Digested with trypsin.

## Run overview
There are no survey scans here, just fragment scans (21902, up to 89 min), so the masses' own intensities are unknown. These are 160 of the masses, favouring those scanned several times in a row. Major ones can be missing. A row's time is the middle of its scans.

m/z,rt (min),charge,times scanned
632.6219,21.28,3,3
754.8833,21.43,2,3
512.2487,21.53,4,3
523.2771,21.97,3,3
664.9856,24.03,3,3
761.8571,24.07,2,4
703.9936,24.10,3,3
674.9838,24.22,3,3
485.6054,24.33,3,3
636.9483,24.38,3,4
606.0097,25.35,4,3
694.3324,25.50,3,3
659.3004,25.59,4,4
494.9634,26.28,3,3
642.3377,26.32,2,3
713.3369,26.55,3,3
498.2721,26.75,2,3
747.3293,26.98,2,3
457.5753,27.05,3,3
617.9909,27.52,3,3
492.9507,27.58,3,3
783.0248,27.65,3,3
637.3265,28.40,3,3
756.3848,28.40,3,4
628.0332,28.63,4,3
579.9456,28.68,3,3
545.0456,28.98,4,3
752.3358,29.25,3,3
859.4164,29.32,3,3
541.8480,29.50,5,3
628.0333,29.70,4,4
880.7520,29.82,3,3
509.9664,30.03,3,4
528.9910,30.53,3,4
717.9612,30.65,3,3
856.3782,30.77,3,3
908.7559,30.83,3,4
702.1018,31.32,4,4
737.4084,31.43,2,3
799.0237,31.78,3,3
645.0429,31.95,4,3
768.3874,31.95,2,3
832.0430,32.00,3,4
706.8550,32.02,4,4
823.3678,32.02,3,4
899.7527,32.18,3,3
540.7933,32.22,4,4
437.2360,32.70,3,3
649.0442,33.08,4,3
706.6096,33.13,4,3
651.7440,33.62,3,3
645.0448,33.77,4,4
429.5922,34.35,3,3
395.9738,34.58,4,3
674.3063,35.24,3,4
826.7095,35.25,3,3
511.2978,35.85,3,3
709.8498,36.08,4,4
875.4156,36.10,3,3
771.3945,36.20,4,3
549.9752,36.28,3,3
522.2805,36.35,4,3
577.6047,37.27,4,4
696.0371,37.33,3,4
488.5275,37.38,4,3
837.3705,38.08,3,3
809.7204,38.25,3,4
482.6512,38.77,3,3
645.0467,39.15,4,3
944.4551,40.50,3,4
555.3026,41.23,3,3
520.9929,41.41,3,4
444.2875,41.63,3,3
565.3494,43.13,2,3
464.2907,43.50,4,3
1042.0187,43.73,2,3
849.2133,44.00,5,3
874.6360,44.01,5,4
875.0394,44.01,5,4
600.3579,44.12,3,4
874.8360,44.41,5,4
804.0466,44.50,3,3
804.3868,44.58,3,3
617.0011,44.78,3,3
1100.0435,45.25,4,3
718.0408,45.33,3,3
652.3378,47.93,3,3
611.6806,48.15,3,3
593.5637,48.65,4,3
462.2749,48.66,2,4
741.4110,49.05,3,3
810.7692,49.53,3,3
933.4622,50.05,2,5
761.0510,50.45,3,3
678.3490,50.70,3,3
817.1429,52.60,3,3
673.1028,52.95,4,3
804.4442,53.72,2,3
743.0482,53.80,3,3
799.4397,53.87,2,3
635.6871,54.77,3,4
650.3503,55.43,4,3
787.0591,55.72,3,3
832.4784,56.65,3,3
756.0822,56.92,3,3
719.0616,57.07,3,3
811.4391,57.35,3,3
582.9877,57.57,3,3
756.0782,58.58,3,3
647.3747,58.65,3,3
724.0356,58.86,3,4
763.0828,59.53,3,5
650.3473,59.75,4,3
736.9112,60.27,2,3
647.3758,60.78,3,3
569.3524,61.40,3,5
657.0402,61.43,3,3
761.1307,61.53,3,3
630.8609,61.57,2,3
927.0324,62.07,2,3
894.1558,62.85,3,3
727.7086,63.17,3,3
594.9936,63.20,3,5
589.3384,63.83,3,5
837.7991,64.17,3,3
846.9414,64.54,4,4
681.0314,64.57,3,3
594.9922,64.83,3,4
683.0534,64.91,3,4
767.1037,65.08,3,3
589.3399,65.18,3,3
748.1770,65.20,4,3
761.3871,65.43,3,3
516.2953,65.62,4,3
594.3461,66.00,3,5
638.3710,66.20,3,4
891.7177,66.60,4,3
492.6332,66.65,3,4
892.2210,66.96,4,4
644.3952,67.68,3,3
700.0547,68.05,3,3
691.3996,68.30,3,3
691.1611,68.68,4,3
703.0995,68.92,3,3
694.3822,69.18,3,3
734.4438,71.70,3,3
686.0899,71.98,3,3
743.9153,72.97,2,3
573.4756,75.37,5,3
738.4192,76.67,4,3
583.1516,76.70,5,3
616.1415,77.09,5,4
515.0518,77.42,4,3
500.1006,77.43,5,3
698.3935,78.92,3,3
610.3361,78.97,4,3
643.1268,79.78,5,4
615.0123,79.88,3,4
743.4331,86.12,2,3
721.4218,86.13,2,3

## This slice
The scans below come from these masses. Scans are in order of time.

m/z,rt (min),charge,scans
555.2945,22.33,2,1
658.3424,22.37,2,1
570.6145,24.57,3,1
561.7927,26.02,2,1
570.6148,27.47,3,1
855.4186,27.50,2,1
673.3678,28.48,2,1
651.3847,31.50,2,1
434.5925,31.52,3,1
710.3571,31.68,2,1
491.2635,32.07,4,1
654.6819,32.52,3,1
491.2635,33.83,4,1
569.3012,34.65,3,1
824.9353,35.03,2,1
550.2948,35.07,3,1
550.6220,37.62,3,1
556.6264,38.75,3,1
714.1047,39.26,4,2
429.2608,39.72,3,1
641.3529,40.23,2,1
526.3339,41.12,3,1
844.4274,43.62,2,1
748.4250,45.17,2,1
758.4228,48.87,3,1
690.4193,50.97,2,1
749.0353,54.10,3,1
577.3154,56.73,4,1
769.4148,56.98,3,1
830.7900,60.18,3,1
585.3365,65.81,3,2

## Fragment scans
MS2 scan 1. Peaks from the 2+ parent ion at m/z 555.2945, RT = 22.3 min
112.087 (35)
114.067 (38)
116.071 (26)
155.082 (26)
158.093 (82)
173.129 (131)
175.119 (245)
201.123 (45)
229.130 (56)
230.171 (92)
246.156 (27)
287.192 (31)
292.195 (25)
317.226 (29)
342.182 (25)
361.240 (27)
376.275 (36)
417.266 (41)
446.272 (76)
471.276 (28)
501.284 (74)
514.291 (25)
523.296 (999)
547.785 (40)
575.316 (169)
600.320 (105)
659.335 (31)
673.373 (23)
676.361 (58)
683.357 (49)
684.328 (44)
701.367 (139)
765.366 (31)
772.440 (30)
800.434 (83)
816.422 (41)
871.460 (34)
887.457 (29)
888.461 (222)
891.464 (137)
Peak labels: 175.119 y1 | 246.156 y2 | 446.272 y4 | 575.316 y5 | 676.361 y6 | 287.192 b1 | 765.366 b5 | 158.093 y1-NH3 | 229.130 y2-NH3 | 659.335 y6-NH3 | 471.276 b3-CH4SO | 600.320 b4-CH4SO | 701.367 b5-CH4SO | 800.434 b6-CH4SO | 523.296 p-CH4SO++ | 112.087 Imm-R-NH3 | 230.171 intact tag
Top hit: (tmt)-GM(ox)TETVAR [99%]

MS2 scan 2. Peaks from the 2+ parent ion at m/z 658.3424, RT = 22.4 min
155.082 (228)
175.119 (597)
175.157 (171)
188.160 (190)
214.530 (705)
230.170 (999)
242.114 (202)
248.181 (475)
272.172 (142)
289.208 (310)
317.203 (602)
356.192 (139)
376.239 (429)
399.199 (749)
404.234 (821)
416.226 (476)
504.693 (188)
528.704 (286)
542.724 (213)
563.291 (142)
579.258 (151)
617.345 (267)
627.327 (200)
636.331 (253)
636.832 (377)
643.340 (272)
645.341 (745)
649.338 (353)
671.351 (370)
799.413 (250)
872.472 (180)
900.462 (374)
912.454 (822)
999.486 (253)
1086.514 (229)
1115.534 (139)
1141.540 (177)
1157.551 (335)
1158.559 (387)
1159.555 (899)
Peak labels: 175.119 y1 | 416.226 y4 | 671.351 y7 | 912.454 y10 | 999.486 y11 | 317.203 b1 | 404.234 b2 | 645.341 b5 | 799.413 b7 | 900.462 b8 | 399.199 y4-NH3 | 627.327 b5-H2O | 289.208 a1 | 376.239 a2 | 617.345 a5 | 872.472 a8 | 649.338 p-H2O++ | 155.082 int PG | 242.114 int SPG | 230.170 intact tag
Top hit: (tmt)-SSPGSPGTPGSR [99%]

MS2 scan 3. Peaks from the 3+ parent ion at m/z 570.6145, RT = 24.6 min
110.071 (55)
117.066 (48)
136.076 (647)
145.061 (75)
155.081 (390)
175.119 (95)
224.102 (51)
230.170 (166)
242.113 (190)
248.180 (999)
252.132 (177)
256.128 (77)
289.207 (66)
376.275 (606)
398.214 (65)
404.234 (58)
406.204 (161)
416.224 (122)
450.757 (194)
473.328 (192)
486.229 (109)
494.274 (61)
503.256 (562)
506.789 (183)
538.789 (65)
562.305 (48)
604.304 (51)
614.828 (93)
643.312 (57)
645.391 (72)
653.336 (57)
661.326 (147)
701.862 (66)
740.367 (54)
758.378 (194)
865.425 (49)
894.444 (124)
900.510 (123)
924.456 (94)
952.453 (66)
Peak labels: 406.204 y4 | 503.256 y5 | 252.132 y5++ | 604.304 y6 | 661.326 y7 | 758.378 y8 | 865.425 b7 | 952.453 b8 | 486.229 y5-NH3 | 643.312 y7-H2O | 740.367 y8-H2O | 289.207 a1 | 924.456 a8 | 224.102 int SPG-H2O | 242.113 int SPG | 256.128 int PGT | 398.214 int PGSR | 136.076 Imm-Y | 230.170 intact tag
Top hit: (tmt)-SGYSSPGSPGTPGSRS [90%]

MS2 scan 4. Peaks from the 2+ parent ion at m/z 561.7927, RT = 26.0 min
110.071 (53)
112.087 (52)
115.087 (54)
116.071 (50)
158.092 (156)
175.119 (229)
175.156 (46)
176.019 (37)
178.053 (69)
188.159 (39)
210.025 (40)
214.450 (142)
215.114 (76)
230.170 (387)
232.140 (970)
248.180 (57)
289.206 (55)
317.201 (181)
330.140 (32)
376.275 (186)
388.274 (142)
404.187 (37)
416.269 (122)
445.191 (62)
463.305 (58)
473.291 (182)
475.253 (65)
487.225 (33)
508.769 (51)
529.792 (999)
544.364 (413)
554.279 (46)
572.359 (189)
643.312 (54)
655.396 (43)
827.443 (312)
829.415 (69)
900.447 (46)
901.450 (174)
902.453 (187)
Peak labels: 175.119 y1 | 232.140 y2 | 404.187 y4 | 317.201 b1 | 416.269 b2 | 473.291 b3 | 572.359 b4 | 158.092 y1-NH3 | 215.114 y2-NH3 | 330.140 y3-NH3 | 487.225 y5-CH4SO | 643.312 y7-CH4SO | 655.396 b5-CH4SO | 827.443 b7-CH4SO | 289.206 a1 | 388.274 a2 | 544.364 a4 | 529.792 p-CH4SO++ | 112.087 Imm-R-NH3 | 230.170 intact tag
Top hit: (tmt)-SVGVM(ox)GDGR [99%]

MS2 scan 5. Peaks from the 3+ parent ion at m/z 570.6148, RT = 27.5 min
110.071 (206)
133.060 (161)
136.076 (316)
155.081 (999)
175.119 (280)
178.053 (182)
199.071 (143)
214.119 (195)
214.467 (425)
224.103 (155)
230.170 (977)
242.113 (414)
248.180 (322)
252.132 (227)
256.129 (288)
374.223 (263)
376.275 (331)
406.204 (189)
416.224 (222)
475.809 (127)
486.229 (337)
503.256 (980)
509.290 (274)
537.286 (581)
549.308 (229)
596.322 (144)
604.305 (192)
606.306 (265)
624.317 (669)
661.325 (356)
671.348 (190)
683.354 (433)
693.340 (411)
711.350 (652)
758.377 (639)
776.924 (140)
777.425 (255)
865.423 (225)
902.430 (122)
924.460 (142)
The same precursor as scan 3, but 3 min later. Recurring here: scan 3's b7, y4, y5, y5++, y6, y7 and y8.
Peak labels: 406.204 y4 | 503.256 y5 | 252.132 y5++ | 604.305 y6 | 661.325 y7 | 758.377 y8 | 902.430 y10 | 374.223 b2 | 537.286 b3 | 624.317 b4 | 711.350 b5 | 865.423 b7 | 486.229 y5-NH3 | 606.306 b4-H2O | 693.340 b5-H2O | 509.290 a3 | 596.322 a4 | 683.354 a5 | 155.081 int PG | 224.103 int SPG-H2O | 242.113 int SPG | 256.129 int PGT | 136.076 Imm-Y | 230.170 intact tag
Top hit: (tmt)-SGYSSPGSPGTPGSRS [99%]

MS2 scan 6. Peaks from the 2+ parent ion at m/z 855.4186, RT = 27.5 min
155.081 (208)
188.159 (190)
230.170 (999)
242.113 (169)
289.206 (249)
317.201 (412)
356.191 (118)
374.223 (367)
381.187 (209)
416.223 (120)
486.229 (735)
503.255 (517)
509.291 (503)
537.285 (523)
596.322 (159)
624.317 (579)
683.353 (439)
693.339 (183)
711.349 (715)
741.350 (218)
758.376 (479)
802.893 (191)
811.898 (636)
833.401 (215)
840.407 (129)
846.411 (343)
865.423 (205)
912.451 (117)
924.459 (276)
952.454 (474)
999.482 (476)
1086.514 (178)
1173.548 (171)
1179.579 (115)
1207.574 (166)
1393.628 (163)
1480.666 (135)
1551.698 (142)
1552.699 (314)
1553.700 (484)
The same neutral mass as scan 5, in a different charge state and at about the same time. The peaks in common include scan 5's b2, b3, b4, b5, b7, y5 and y8.
Peak labels: 503.255 y5 | 758.376 y8 | 999.482 y11 | 1086.514 y12 | 1173.548 y13 | 1393.628 y15 | 317.201 b1 | 374.223 b2 | 537.285 b3 | 624.317 b4 | 711.349 b5 | 865.423 b7 | 952.454 b8 | 1207.574 b11 | 802.893 b15++ | 486.229 y5-NH3 | 741.350 y8-NH3 | 693.339 b5-H2O | 289.206 a1 | 509.291 a3 | 596.322 a4 | 683.353 a5 | 924.459 a8 | 1179.579 a11 | 846.411 p-H2O++ | 155.081 int PG | 242.113 int SPG | 230.170 intact tag
Top hit: (tmt)-SGYSSPGSPGTPGSRS [99%]

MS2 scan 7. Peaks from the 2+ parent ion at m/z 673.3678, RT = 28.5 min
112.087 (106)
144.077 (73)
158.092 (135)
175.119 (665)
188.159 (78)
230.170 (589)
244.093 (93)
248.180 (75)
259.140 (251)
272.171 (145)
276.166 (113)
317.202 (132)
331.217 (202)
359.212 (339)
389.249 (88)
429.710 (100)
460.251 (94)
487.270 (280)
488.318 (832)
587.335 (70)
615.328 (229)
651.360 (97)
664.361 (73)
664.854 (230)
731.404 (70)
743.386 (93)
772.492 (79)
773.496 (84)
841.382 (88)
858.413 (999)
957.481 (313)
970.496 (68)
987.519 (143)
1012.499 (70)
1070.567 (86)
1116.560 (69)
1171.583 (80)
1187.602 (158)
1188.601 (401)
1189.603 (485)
Peak labels: 175.119 y1 | 276.166 y2 | 389.249 y3 | 488.318 y4 | 731.404 y6 | 987.519 y8 | 359.212 b1 | 487.270 b2 | 615.328 b3 | 743.386 b4 | 858.413 b5 | 957.481 b6 | 1070.567 b7 | 158.092 y1-NH3 | 259.140 y2-NH3 | 970.496 y8-NH3 | 841.382 b5-NH3 | 331.217 a1 | 587.335 a3 | 664.361 p-H2O++ | 664.854 p-NH3++ | 244.093 int QD | 112.087 Imm-R-NH3 | 230.170 intact tag
Top hit: (tmt)-EQQQDVITR [99%]

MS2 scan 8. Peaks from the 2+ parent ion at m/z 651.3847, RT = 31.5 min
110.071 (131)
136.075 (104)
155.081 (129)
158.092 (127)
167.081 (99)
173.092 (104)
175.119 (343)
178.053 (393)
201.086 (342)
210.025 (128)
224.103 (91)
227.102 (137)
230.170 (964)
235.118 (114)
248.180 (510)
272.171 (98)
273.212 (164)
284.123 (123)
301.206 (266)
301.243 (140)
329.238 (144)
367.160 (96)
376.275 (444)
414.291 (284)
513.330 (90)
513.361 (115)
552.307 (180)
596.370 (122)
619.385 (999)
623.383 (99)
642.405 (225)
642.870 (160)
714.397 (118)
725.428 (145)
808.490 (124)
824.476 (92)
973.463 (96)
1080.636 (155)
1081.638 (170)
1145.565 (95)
Peak labels: 376.275 y1 | 513.330 y2 | 301.206 b1 | 414.291 b2 | 513.361 b3 | 642.405 b4 | 596.370 y3-CH4SO | 824.476 y5-CH4SO | 273.212 a1 | 619.385 p-CH4SO++ | 642.870 p-NH3++ | 110.071 Imm-H | 230.170 intact tag
Top hit: (tmt)-ALVEM(ox)HK(tmt) [99%]

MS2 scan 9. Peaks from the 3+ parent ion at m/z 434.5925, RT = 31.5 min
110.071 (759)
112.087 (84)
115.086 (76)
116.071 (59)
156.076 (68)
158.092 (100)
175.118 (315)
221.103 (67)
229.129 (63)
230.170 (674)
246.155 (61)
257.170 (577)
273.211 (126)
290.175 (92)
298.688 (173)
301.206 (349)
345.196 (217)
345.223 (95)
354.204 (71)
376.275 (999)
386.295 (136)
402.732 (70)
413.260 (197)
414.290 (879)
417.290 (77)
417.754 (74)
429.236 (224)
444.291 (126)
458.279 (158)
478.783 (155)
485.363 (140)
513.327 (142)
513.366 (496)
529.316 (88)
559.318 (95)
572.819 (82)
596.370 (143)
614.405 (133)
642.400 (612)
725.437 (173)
The same neutral mass as scan 8, at another charge and at about the same time. Recurring here: that scan's b1, b2, b4 and y1.
Peak labels: 376.275 y1 | 257.170 y2++ | 301.206 b1 | 414.290 b2 | 642.400 b4 | 596.370 y3-CH4SO | 725.437 b5-CH4SO | 273.211 a1 | 386.295 a2 | 485.363 a3 | 614.405 a4 | 413.260 p-CH4SO+++ | 110.071 Imm-H | 230.170 intact tag
Top hit: (tmt)-ALVEM(ox)HK(tmt) [95%]
Probable second peptide in the scan: (tmt)-DLAGRDVVAR/3 at m/z 434.26, with 175.118 y1 | 246.155 y2 | 345.223 y3 | 444.291 y4 | 458.279 b2 | 529.316 b3 | 559.318 y5

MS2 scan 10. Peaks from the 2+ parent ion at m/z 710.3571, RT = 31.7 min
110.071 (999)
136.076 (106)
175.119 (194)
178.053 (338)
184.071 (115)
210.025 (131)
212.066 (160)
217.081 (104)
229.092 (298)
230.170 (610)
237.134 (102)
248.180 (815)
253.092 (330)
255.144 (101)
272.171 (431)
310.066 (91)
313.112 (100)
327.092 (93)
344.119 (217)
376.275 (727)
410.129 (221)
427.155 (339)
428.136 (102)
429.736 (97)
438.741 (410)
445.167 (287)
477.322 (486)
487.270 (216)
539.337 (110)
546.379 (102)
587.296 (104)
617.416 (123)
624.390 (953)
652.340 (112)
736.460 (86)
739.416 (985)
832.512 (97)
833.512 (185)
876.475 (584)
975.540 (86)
Peak labels: 376.275 y1 | 477.322 y2 | 624.390 y3 | 739.416 y4 | 876.475 y5 | 438.741 y5++ | 975.540 y6 | 229.092 b2 | 344.119 b3 | 445.167 b4 | 429.736 y5-H2O++ | 212.066 b2-NH3 | 327.092 b3-NH3 | 427.155 b4-H2O | 428.136 b4-NH3 | 217.081 int DT | 237.134 int VH | 253.092 int HD | 110.071 Imm-H | 230.170 intact tag
Top hit: NNDTVHDFTK(tmt) [99%]

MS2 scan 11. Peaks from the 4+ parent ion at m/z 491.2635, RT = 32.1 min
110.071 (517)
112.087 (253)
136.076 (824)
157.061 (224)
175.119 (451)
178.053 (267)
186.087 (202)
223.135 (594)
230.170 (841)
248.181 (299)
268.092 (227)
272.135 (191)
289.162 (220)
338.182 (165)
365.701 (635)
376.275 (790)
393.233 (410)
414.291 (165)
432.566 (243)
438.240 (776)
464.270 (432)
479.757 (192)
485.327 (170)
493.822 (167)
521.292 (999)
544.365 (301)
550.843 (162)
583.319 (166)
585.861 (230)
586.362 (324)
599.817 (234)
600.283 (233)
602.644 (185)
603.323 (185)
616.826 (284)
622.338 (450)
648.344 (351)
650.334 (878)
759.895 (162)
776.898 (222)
Peak labels: 175.119 y1 | 289.162 y2 | 223.135 y3++ | 365.701 y6++ | 479.757 y8++ | 438.240 y11+++ | 393.233 b1 | 464.270 b2 | 521.292 b3 | 650.334 b4 | 616.826 b9++ | 272.135 y2-NH3 | 600.283 y5-NH3 | 599.817 y10-NH3++ | 648.344 y11-NH3++ | 776.898 y14-NH3++ | 622.338 a4 | 583.319 int PTRVE | 112.087 Imm-R-NH3 | 136.076 Imm-Y | 230.170 intact tag
Top hit: (tmt)-YAGEPTRVEIGDRNR [99%]

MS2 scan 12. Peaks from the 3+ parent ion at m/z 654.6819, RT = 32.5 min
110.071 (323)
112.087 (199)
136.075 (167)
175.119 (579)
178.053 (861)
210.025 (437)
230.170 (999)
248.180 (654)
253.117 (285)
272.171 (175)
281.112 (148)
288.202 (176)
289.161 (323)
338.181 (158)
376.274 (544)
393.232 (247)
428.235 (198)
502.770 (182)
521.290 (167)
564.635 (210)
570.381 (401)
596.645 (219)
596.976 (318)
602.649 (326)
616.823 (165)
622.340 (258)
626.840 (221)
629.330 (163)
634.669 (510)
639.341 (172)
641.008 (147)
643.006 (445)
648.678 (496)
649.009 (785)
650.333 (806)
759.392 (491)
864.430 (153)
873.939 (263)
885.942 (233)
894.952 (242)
Same neutral mass as scan 11, at another charge and at about the same time. Shared peaks include that scan's b1, b3, b4, b9++, y1 and y2.
Peak labels: 175.119 y1 | 289.161 y2 | 393.232 b1 | 521.290 b3 | 650.333 b4 | 502.770 b7++ | 616.823 b9++ | 759.392 b12++ | 428.235 y3-NH3 | 885.942 b14-NH3++ | 622.340 a4 | 648.678 p-H2O+++ | 649.009 p-NH3+++ | 112.087 Imm-R-NH3 | 136.075 Imm-Y | 230.170 intact tag
Top hit: (tmt)-YAGEPTRVEIGDRNR [99%]

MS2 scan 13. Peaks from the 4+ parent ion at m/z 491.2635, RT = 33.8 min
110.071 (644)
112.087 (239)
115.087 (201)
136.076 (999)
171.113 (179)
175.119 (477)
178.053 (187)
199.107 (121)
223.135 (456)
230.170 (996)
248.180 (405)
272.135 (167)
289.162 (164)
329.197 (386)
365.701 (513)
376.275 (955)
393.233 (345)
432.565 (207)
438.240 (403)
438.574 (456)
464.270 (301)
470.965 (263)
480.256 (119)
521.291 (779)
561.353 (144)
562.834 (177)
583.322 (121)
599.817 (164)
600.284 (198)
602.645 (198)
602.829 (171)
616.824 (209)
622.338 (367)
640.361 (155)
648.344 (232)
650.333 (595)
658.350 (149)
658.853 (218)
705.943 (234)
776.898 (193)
The same precursor as scan 11, but 2 min later. Shared peaks include scan 11's b3, b4, b9++, y1, y2, y3++, y6++ and y11+++.
Peak labels: 175.119 y1 | 289.162 y2 | 223.135 y3++ | 365.701 y6++ | 438.240 y11+++ | 393.233 b1 | 464.270 b2 | 521.291 b3 | 650.333 b4 | 616.824 b9++ | 272.135 y2-NH3 | 600.284 y5-NH3 | 599.817 y10-NH3++ | 648.344 y11-NH3++ | 776.898 y14-NH3++ | 622.338 a4 | 171.113 int IG | 199.107 int PT | 583.322 int PTRVE | 112.087 Imm-R-NH3 | 136.076 Imm-Y | 230.170 intact tag | 438.574 y11+++ 13C
Top hit: (tmt)-YAGEPTRVEIGDRNR [99%]

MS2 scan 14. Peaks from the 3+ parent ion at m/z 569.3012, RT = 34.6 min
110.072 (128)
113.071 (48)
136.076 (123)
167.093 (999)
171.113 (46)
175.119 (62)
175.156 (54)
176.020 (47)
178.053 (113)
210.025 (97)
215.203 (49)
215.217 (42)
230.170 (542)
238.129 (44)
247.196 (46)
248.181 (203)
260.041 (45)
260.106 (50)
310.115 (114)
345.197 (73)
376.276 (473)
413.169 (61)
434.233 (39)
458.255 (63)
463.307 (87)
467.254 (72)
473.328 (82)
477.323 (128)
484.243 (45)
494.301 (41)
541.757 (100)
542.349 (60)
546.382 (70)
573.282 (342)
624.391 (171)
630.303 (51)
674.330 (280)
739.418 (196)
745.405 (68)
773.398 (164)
Compared with scan 10, this peptide measures about 286.18 Da heavier. Shared peaks include that scan's y1, y2, y3 and y4.
Peak labels: 376.276 y1 | 477.323 y2 | 624.391 y3 | 739.418 y4 | 467.254 y5++ | 458.255 b2 | 573.282 b3 | 674.330 b4 | 773.398 b5 | 484.243 b6++ | 541.757 b7++ | 745.405 a5 | 110.072 Imm-H | 230.170 intact tag
Top hit: (tmt)-NNDTVH(cam)DFTK(tmt) [90%]

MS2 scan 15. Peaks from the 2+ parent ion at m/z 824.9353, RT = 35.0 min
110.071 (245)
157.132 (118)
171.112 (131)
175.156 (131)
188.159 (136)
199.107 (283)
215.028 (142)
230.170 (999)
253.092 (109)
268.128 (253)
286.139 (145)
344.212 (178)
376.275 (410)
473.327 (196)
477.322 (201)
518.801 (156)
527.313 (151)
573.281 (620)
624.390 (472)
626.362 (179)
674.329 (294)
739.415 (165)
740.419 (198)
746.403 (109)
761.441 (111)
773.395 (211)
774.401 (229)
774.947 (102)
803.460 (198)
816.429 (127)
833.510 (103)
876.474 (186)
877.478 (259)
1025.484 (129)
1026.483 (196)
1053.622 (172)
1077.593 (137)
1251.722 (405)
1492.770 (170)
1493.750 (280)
Relative to scan 14, the neutral mass is about 57.03 Da lighter. Recurring here: that scan's b3, b4, b5, y1, y2, y3 and y4.
Peak labels: 376.275 y1 | 477.322 y2 | 624.390 y3 | 739.415 y4 | 876.474 y5 | 344.212 b1 | 573.281 b3 | 674.329 b4 | 773.395 b5 | 1025.484 b7 | 816.429 p-NH3++ | 110.071 Imm-H | 230.170 intact tag
Top hit: (tmt)-NNDTVHDFTK(tmt) [99%]

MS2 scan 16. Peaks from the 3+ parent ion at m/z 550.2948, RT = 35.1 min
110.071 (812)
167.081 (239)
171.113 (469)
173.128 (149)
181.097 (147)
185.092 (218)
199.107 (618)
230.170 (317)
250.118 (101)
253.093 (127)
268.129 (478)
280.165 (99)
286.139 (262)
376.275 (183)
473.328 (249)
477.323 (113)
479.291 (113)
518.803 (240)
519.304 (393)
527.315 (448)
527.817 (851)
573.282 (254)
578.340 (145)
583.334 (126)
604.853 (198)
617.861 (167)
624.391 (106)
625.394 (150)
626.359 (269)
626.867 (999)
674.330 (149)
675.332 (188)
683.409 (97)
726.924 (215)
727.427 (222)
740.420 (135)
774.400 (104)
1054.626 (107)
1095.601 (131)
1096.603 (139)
Same neutral mass as scan 15, at another charge and at about the same time. Recurring here: scan 15's b3, b4, y1, y2 and y3.
Peak labels: 376.275 y1 | 477.323 y2 | 624.391 y3 | 573.282 b3 | 674.330 b4 | 110.071 Imm-H | 230.170 intact tag
Top hit: (tmt)-NNDTVHDFTK(tmt) [98%]

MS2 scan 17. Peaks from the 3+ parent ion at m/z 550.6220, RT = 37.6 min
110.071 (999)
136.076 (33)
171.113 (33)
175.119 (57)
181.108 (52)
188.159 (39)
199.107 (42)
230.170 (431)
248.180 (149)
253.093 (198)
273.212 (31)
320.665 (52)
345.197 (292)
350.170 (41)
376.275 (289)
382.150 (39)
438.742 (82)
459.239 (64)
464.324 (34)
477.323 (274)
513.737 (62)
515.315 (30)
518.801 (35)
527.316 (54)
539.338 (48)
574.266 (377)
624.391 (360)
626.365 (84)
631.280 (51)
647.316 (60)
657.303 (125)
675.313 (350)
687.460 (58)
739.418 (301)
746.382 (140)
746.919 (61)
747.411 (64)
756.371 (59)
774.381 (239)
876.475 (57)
Compared with scan 16, this peptide measures about 0.98 Da heavier. Shared peaks include scan 16's y1, y2 and y3. Shifted by that mass: scan 16's b3 to 574.266, b4 to 675.313.
Peak labels: 376.275 y1 | 477.323 y2 | 624.391 y3 | 739.418 y4 | 876.475 y5 | 438.742 y5++ | 345.197 b1 | 459.239 b2 | 574.266 b3 | 675.313 b4 | 774.381 b5 | 513.737 b7++ | 657.303 b4-H2O | 756.371 b5-H2O | 647.316 a4 | 746.382 a5 | 253.093 int HD | 110.071 Imm-H | 230.170 intact tag
Top hit: (tmt)-N(deam)NDTVHDFTK(tmt) [98%]

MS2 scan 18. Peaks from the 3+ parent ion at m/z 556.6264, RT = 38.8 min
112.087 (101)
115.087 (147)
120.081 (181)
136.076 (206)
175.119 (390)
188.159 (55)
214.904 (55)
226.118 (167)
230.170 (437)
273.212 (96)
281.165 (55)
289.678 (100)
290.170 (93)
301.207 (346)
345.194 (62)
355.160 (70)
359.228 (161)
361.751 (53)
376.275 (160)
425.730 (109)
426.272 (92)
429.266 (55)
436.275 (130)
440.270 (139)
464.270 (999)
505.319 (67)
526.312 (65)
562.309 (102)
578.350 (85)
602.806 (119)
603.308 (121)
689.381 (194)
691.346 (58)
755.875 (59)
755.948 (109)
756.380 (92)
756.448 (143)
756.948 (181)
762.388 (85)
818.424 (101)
Peak labels: 175.119 y1 | 290.170 y4++ | 425.730 y7++ | 602.806 y10++ | 301.207 b1 | 464.270 b2 | 689.381 b4 | 818.424 b5 | 562.309 y4-NH3 | 281.165 y4-H2O++ | 691.346 y5-NH3 | 762.388 y6-NH3 | 273.212 a1 | 436.275 a2 | 226.118 int PQ | 355.160 int PQE | 112.087 Imm-R-NH3 | 120.081 Imm-F | 136.076 Imm-Y | 230.170 intact tag | 603.308 y10++ 13C
Top hit: (tmt)-AYPQEAAEFTRR [99%]

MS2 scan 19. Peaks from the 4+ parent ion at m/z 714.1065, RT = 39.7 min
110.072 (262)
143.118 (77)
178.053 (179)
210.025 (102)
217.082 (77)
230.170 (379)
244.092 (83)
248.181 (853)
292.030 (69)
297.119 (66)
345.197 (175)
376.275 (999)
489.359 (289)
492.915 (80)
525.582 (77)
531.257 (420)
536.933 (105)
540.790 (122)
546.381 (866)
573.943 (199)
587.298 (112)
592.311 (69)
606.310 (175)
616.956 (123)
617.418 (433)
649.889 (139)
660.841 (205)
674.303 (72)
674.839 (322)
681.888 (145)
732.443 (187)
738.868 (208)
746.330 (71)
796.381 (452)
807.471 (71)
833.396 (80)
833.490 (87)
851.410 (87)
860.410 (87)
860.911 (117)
Peak labels: -
Top hit: unidentified

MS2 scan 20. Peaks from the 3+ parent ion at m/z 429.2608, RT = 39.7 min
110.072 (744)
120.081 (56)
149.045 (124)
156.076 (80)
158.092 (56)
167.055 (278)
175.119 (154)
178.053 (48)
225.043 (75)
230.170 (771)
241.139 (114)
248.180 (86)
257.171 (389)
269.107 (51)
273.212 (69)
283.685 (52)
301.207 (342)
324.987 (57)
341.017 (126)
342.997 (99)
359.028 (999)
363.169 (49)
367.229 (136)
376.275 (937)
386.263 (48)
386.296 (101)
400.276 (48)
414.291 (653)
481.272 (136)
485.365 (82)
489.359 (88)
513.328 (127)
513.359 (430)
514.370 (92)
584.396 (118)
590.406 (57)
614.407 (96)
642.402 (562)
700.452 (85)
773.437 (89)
Against scan 8, the neutral mass is about 15.99 Da lighter. The peaks in common include that scan's b1, b2, b3, b4 and y1.
Peak labels: 376.275 y1 | 257.171 y2++ | 301.207 b1 | 414.291 b2 | 513.359 b3 | 642.402 b4 | 773.437 b5 | 273.212 a1 | 386.296 a2 | 485.365 a3 | 614.407 a4 | 269.107 int MH | 110.072 Imm-H | 230.170 intact tag
Top hit: (tmt)-ALVEMHK(tmt) [99%]

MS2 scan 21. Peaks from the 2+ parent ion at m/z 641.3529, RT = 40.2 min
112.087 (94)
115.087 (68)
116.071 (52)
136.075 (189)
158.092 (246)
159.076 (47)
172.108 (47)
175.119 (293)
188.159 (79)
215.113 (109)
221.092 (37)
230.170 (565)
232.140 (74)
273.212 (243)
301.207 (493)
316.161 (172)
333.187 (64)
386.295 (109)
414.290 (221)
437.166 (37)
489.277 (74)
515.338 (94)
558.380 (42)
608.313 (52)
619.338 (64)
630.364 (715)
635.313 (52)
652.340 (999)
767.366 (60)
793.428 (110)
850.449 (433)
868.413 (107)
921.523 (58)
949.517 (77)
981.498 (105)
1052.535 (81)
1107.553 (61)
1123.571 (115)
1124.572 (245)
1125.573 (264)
Peak labels: 175.119 y1 | 232.140 y2 | 333.187 y3 | 489.277 y5 | 652.340 y6 | 767.366 y7 | 868.413 y8 | 981.498 y9 | 301.207 b1 | 414.290 b2 | 515.338 b3 | 630.364 b4 | 793.428 b5 | 850.449 b6 | 949.517 b7 | 158.092 y1-NH3 | 215.113 y2-NH3 | 316.161 y3-NH3 | 635.313 y6-NH3 | 273.212 a1 | 386.295 a2 | 921.523 a7 | 159.076 int TG | 221.092 int YG | 437.166 int TDYG | 112.087 Imm-R-NH3 | 136.075 Imm-Y | 230.170 intact tag
Top hit: (tmt)-AITDYGVTGR [99%]

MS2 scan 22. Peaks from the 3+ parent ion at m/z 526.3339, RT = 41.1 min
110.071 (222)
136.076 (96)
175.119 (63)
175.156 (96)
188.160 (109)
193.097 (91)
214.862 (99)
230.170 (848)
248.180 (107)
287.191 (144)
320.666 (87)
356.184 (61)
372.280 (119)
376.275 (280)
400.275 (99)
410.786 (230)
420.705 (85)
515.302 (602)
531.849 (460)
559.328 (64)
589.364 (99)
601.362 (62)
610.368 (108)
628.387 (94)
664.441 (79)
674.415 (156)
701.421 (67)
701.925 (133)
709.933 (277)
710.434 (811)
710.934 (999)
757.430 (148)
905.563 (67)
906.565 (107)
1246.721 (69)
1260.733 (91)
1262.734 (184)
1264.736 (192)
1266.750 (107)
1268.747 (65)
Peak labels: 376.275 y1 | 410.786 y3++ | 531.849 y5++ | 589.364 y6++ | 287.191 b1 | 400.275 b2 | 515.302 b3 | 628.387 b4 | 757.430 b5 | 601.362 b7++ | 372.280 a2 | 230.170 intact tag
Top hit: (tmt)-GIDLESK(tmt)K(tmt) [99%]

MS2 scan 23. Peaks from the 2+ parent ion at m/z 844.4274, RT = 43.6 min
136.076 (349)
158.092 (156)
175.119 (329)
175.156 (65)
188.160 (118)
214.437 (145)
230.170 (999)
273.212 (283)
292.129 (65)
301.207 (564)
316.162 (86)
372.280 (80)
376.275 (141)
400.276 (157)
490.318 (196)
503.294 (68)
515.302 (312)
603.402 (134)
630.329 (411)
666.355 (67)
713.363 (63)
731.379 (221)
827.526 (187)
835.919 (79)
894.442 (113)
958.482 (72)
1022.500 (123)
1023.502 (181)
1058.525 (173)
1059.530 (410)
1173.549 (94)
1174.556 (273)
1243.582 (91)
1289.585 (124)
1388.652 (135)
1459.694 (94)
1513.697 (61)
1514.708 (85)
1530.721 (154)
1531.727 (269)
Peak labels: 175.119 y1 | 503.294 y5 | 666.355 y6 | 1058.525 y9 | 1173.549 y10 | 301.207 b1 | 400.276 b2 | 515.302 b3 | 630.329 b4 | 731.379 b5 | 894.442 b6 | 1022.500 b7 | 158.092 y1-NH3 | 316.162 y3-NH3 | 713.363 b5-H2O | 273.212 a1 | 372.280 a2 | 835.919 p-NH3++ | 292.129 int YQ | 136.076 Imm-Y | 230.170 intact tag
Top hit: (tmt)-AVDDTYQYGLSAR [99%]

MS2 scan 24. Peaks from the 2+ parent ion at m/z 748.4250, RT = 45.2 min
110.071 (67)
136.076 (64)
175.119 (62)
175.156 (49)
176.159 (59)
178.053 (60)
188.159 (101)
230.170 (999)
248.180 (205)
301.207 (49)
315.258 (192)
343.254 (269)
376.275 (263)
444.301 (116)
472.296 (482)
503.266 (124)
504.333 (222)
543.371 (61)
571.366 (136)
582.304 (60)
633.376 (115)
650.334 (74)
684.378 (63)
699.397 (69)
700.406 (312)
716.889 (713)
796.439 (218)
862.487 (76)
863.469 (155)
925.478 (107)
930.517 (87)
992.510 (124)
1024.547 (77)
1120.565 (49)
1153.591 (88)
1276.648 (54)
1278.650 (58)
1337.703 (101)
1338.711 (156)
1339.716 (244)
Peak labels: 376.275 y1 | 504.333 y2 | 633.376 y3 | 796.439 y4 | 925.478 y5 | 1024.547 y6 | 1153.591 y7 | 343.254 b1 | 472.296 b2 | 571.366 b3 | 700.406 b4 | 863.469 b5 | 992.510 b6 | 1120.565 b7 | 315.258 a1 | 444.301 a2 | 543.371 a3 | 136.076 Imm-Y | 230.170 intact tag
Top hit: (tmt)-LEVEYEQK(tmt) [99%]

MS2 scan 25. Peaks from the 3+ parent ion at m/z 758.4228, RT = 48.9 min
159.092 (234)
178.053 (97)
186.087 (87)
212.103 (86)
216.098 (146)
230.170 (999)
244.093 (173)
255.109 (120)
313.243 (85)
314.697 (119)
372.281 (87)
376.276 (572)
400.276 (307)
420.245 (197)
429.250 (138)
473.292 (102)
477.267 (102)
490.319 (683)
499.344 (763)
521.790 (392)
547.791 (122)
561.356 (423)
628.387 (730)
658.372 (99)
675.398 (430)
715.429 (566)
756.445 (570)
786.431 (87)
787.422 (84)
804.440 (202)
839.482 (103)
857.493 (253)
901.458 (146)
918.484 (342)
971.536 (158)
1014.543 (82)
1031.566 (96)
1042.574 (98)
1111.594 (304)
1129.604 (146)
Peak labels: 376.276 y1 | 490.319 y2 | 561.356 y3 | 675.398 y4 | 804.440 y5 | 918.484 y6 | 1031.566 y7 | 400.276 b2 | 499.344 b3 | 628.387 b4 | 756.445 b5 | 857.493 b6 | 971.536 b7 | 1042.574 b8 | 1129.604 b9 | 473.292 y2-NH3 | 658.372 y4-NH3 | 786.431 y5-H2O | 787.422 y5-NH3 | 901.458 y6-NH3 | 1014.543 y7-NH3 | 839.482 b6-H2O | 1111.594 b9-H2O | 372.281 a2 | 186.087 int NA | 216.098 int TN | 244.093 int NE | 230.170 intact tag
Top hit: (tmt)-GLVEQTNASLLNENANK(tmt) [99%]

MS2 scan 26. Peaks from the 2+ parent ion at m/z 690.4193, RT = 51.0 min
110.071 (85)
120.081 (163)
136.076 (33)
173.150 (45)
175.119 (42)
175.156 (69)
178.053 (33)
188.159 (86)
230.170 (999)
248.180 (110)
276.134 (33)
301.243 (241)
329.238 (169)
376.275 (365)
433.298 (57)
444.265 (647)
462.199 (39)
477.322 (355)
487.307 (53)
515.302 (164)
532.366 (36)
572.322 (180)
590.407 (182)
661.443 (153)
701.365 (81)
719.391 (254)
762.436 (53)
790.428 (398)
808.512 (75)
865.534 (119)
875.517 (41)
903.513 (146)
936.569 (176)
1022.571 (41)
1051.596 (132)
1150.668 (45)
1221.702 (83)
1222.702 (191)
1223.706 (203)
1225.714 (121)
Peak labels: 376.275 y1 | 477.322 y2 | 590.407 y3 | 661.443 y4 | 808.512 y5 | 865.534 y6 | 936.569 y7 | 1051.596 y8 | 329.238 b1 | 444.265 b2 | 515.302 b3 | 572.322 b4 | 719.391 b5 | 790.428 b6 | 903.513 b7 | 301.243 a1 | 487.307 a3 | 762.436 a6 | 875.517 a7 | 276.134 int AGF | 120.081 Imm-F | 230.170 intact tag
Top hit: (tmt)-VDAGFAITK(tmt) [99%]

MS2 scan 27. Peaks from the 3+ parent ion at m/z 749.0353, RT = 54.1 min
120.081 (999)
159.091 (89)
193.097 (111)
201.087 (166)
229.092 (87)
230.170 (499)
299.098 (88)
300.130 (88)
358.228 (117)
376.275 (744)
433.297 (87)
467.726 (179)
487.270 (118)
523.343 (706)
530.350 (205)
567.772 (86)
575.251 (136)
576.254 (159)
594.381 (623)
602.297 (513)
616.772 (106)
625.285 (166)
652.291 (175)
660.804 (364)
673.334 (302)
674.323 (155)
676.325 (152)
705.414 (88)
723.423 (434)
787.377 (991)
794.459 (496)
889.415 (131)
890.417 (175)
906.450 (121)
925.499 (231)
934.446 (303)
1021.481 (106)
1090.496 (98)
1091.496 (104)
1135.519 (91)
Peak labels: 376.275 y1 | 523.343 y2 | 594.381 y3 | 723.423 y4 | 794.459 y5 | 925.499 y6 | 358.228 b1 | 487.270 b2 | 602.297 b3 | 673.334 b4 | 787.377 b5 | 934.446 b6 | 1021.481 b7 | 1135.519 b8 | 705.414 y4-H2O | 906.450 a6 | 201.087 int AE | 229.092 int NN | 300.130 int NNA | 120.081 Imm-F | 230.170 intact tag
Top hit: (tmt)-QEDANFSNNAMAEAFK(tmt) [99%]

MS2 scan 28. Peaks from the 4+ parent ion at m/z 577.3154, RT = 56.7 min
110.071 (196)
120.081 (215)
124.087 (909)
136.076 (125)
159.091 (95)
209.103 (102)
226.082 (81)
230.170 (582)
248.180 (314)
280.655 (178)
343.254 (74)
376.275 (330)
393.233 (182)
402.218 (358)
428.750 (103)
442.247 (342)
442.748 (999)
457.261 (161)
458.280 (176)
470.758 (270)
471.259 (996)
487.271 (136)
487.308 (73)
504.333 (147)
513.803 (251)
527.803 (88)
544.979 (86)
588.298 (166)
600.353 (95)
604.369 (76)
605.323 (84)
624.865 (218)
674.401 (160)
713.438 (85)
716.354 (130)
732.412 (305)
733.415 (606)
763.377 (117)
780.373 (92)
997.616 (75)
Peak labels: 376.275 y1 | 504.333 y2 | 624.865 y8++ | 674.401 y9++ | 402.218 b2 | 588.298 b3 | 716.354 b4 | 487.308 y2-NH3 | 120.081 Imm-F | 159.091 Imm-W | 230.170 intact tag
Top hit: (tmt)-GDWQNEVNVRDFIQK(tmt) [99%]

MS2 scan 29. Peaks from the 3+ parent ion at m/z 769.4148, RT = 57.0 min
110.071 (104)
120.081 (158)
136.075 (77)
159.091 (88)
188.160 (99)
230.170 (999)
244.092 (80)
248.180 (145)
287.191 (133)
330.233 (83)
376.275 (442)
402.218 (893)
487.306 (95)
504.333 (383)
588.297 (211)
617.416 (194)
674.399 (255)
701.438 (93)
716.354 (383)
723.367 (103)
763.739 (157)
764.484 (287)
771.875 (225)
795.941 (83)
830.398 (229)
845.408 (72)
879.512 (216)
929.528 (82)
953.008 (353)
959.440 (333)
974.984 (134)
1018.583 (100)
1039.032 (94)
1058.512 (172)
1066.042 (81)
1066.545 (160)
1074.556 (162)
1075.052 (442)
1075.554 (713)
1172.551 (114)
The same neutral mass as scan 28, at another charge and at about the same time. Shared peaks include that scan's b2, b3, b4, y1, y2 and y9++.
Peak labels: 376.275 y1 | 504.333 y2 | 617.416 y3 | 764.484 y4 | 879.512 y5 | 674.399 y9++ | 795.941 y11++ | 953.008 y13++ | 287.191 b1 | 402.218 b2 | 588.297 b3 | 716.354 b4 | 830.398 b5 | 959.440 b6 | 1058.512 b7 | 1172.551 b8 | 771.875 b11++ | 845.408 b12++ | 487.306 y2-NH3 | 1018.583 y6-NH3 | 763.739 p-NH3+++ | 244.092 int NE | 120.081 Imm-F | 159.091 Imm-W | 230.170 intact tag
Top hit: (tmt)-GDWQNEVNVRDFIQK(tmt) [99%]

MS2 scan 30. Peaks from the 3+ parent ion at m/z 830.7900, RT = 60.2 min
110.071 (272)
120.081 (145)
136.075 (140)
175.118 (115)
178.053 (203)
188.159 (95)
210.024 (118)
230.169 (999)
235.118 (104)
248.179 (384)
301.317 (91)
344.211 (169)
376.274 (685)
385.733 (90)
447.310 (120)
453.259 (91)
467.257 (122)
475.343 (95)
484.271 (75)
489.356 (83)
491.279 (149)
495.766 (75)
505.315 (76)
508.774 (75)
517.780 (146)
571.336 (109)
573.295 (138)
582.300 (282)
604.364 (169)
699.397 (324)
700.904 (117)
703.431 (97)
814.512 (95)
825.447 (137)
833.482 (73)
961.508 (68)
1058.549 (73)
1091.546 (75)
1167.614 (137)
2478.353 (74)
Peak labels: 376.274 y1 | 505.315 y2 | 700.904 y9++ | 344.211 b1 | 491.279 b2 | 604.364 b3 | 703.431 b4 | 961.508 b6 | 484.271 int LQEL | 120.081 Imm-F | 230.169 intact tag
Top hit: (tmt)-NFLVEEEQRQLQELEK(tmt) [95%]

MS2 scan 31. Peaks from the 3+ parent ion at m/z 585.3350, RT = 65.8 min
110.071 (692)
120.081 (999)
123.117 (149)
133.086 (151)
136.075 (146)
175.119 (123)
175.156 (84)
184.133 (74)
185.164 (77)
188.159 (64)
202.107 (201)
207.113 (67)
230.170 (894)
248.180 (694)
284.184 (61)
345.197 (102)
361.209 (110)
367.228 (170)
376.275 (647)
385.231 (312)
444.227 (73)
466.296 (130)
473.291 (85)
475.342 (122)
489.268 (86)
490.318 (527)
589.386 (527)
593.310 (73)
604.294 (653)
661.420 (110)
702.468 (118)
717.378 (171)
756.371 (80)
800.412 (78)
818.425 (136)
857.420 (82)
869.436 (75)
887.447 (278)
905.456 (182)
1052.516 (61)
Peak labels: 376.275 y1 | 490.318 y2 | 589.386 y3 | 702.468 y4 | 361.209 b1 | 489.268 b2 | 604.294 b3 | 717.378 b4 | 818.425 b5 | 905.456 b6 | 1052.516 b7 | 473.291 y2-NH3 | 800.412 b5-H2O | 887.447 b6-H2O | 120.081 Imm-F | 230.170 intact tag
Top hit: (tmt)-MQDLTSFIVNK(tmt) [99%]

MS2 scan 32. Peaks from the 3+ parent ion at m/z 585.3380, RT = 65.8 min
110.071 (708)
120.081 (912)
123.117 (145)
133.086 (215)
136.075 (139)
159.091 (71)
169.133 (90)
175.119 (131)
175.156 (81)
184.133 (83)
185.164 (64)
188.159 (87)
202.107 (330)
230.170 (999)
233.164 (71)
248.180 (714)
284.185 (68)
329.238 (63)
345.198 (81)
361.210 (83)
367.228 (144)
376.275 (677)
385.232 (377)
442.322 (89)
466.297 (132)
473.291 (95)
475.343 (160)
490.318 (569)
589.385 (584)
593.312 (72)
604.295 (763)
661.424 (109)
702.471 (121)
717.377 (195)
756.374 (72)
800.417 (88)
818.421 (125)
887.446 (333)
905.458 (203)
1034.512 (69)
Same precursor as scan 31 and at about the same time. The peaks in common include scan 31's b3, b4, b5, b6, y1, y2, y3 and y4.
Peak labels: 376.275 y1 | 490.318 y2 | 589.385 y3 | 702.471 y4 | 361.210 b1 | 604.295 b3 | 717.377 b4 | 818.421 b5 | 905.458 b6 | 473.291 y2-NH3 | 800.417 b5-H2O | 887.446 b6-H2O | 1034.512 b7-H2O | 120.081 Imm-F | 230.170 intact tag
Top hit: (tmt)-MQDLTSFIVNK(tmt) [99%]

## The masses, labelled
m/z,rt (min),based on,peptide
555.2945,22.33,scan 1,(tmt)-GM(ox)TETVAR
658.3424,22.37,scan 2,(tmt)-SSPGSPGTPGSR
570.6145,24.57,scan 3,(tmt)-SGYSSPGSPGTPGSRS
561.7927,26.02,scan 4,(tmt)-SVGVM(ox)GDGR
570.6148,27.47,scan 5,(tmt)-SGYSSPGSPGTPGSRS
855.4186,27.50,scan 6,(tmt)-SGYSSPGSPGTPGSRS
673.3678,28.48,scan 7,(tmt)-EQQQDVITR
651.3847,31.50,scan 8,(tmt)-ALVEM(ox)HK(tmt)
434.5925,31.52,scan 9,(tmt)-ALVEM(ox)HK(tmt)
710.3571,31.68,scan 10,NNDTVHDFTK(tmt)
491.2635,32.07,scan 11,(tmt)-YAGEPTRVEIGDRNR
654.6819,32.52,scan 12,(tmt)-YAGEPTRVEIGDRNR
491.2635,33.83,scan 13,(tmt)-YAGEPTRVEIGDRNR
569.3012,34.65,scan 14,(tmt)-NNDTVH(cam)DFTK(tmt)
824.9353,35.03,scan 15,(tmt)-NNDTVHDFTK(tmt)
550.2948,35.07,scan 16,(tmt)-NNDTVHDFTK(tmt)
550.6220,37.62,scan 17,(tmt)-N(deam)NDTVHDFTK(tmt)
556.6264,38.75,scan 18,(tmt)-AYPQEAAEFTRR
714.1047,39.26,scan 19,unknown
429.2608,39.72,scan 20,(tmt)-ALVEMHK(tmt)
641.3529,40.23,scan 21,(tmt)-AITDYGVTGR
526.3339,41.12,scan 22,(tmt)-GIDLESK(tmt)K(tmt)
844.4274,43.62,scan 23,(tmt)-AVDDTYQYGLSAR
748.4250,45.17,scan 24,(tmt)-LEVEYEQK(tmt)
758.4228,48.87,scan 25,(tmt)-GLVEQTNASLLNENANK(tmt)
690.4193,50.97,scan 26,(tmt)-VDAGFAITK(tmt)
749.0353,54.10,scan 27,(tmt)-QEDANFSNNAMAEAFK(tmt)
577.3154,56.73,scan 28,(tmt)-GDWQNEVNVRDFIQK(tmt)
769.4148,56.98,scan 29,(tmt)-GDWQNEVNVRDFIQK(tmt)
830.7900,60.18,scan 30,(tmt)-NFLVEEEQRQLQELEK(tmt)
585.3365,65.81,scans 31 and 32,(tmt)-MQDLTSFIVNK(tmt)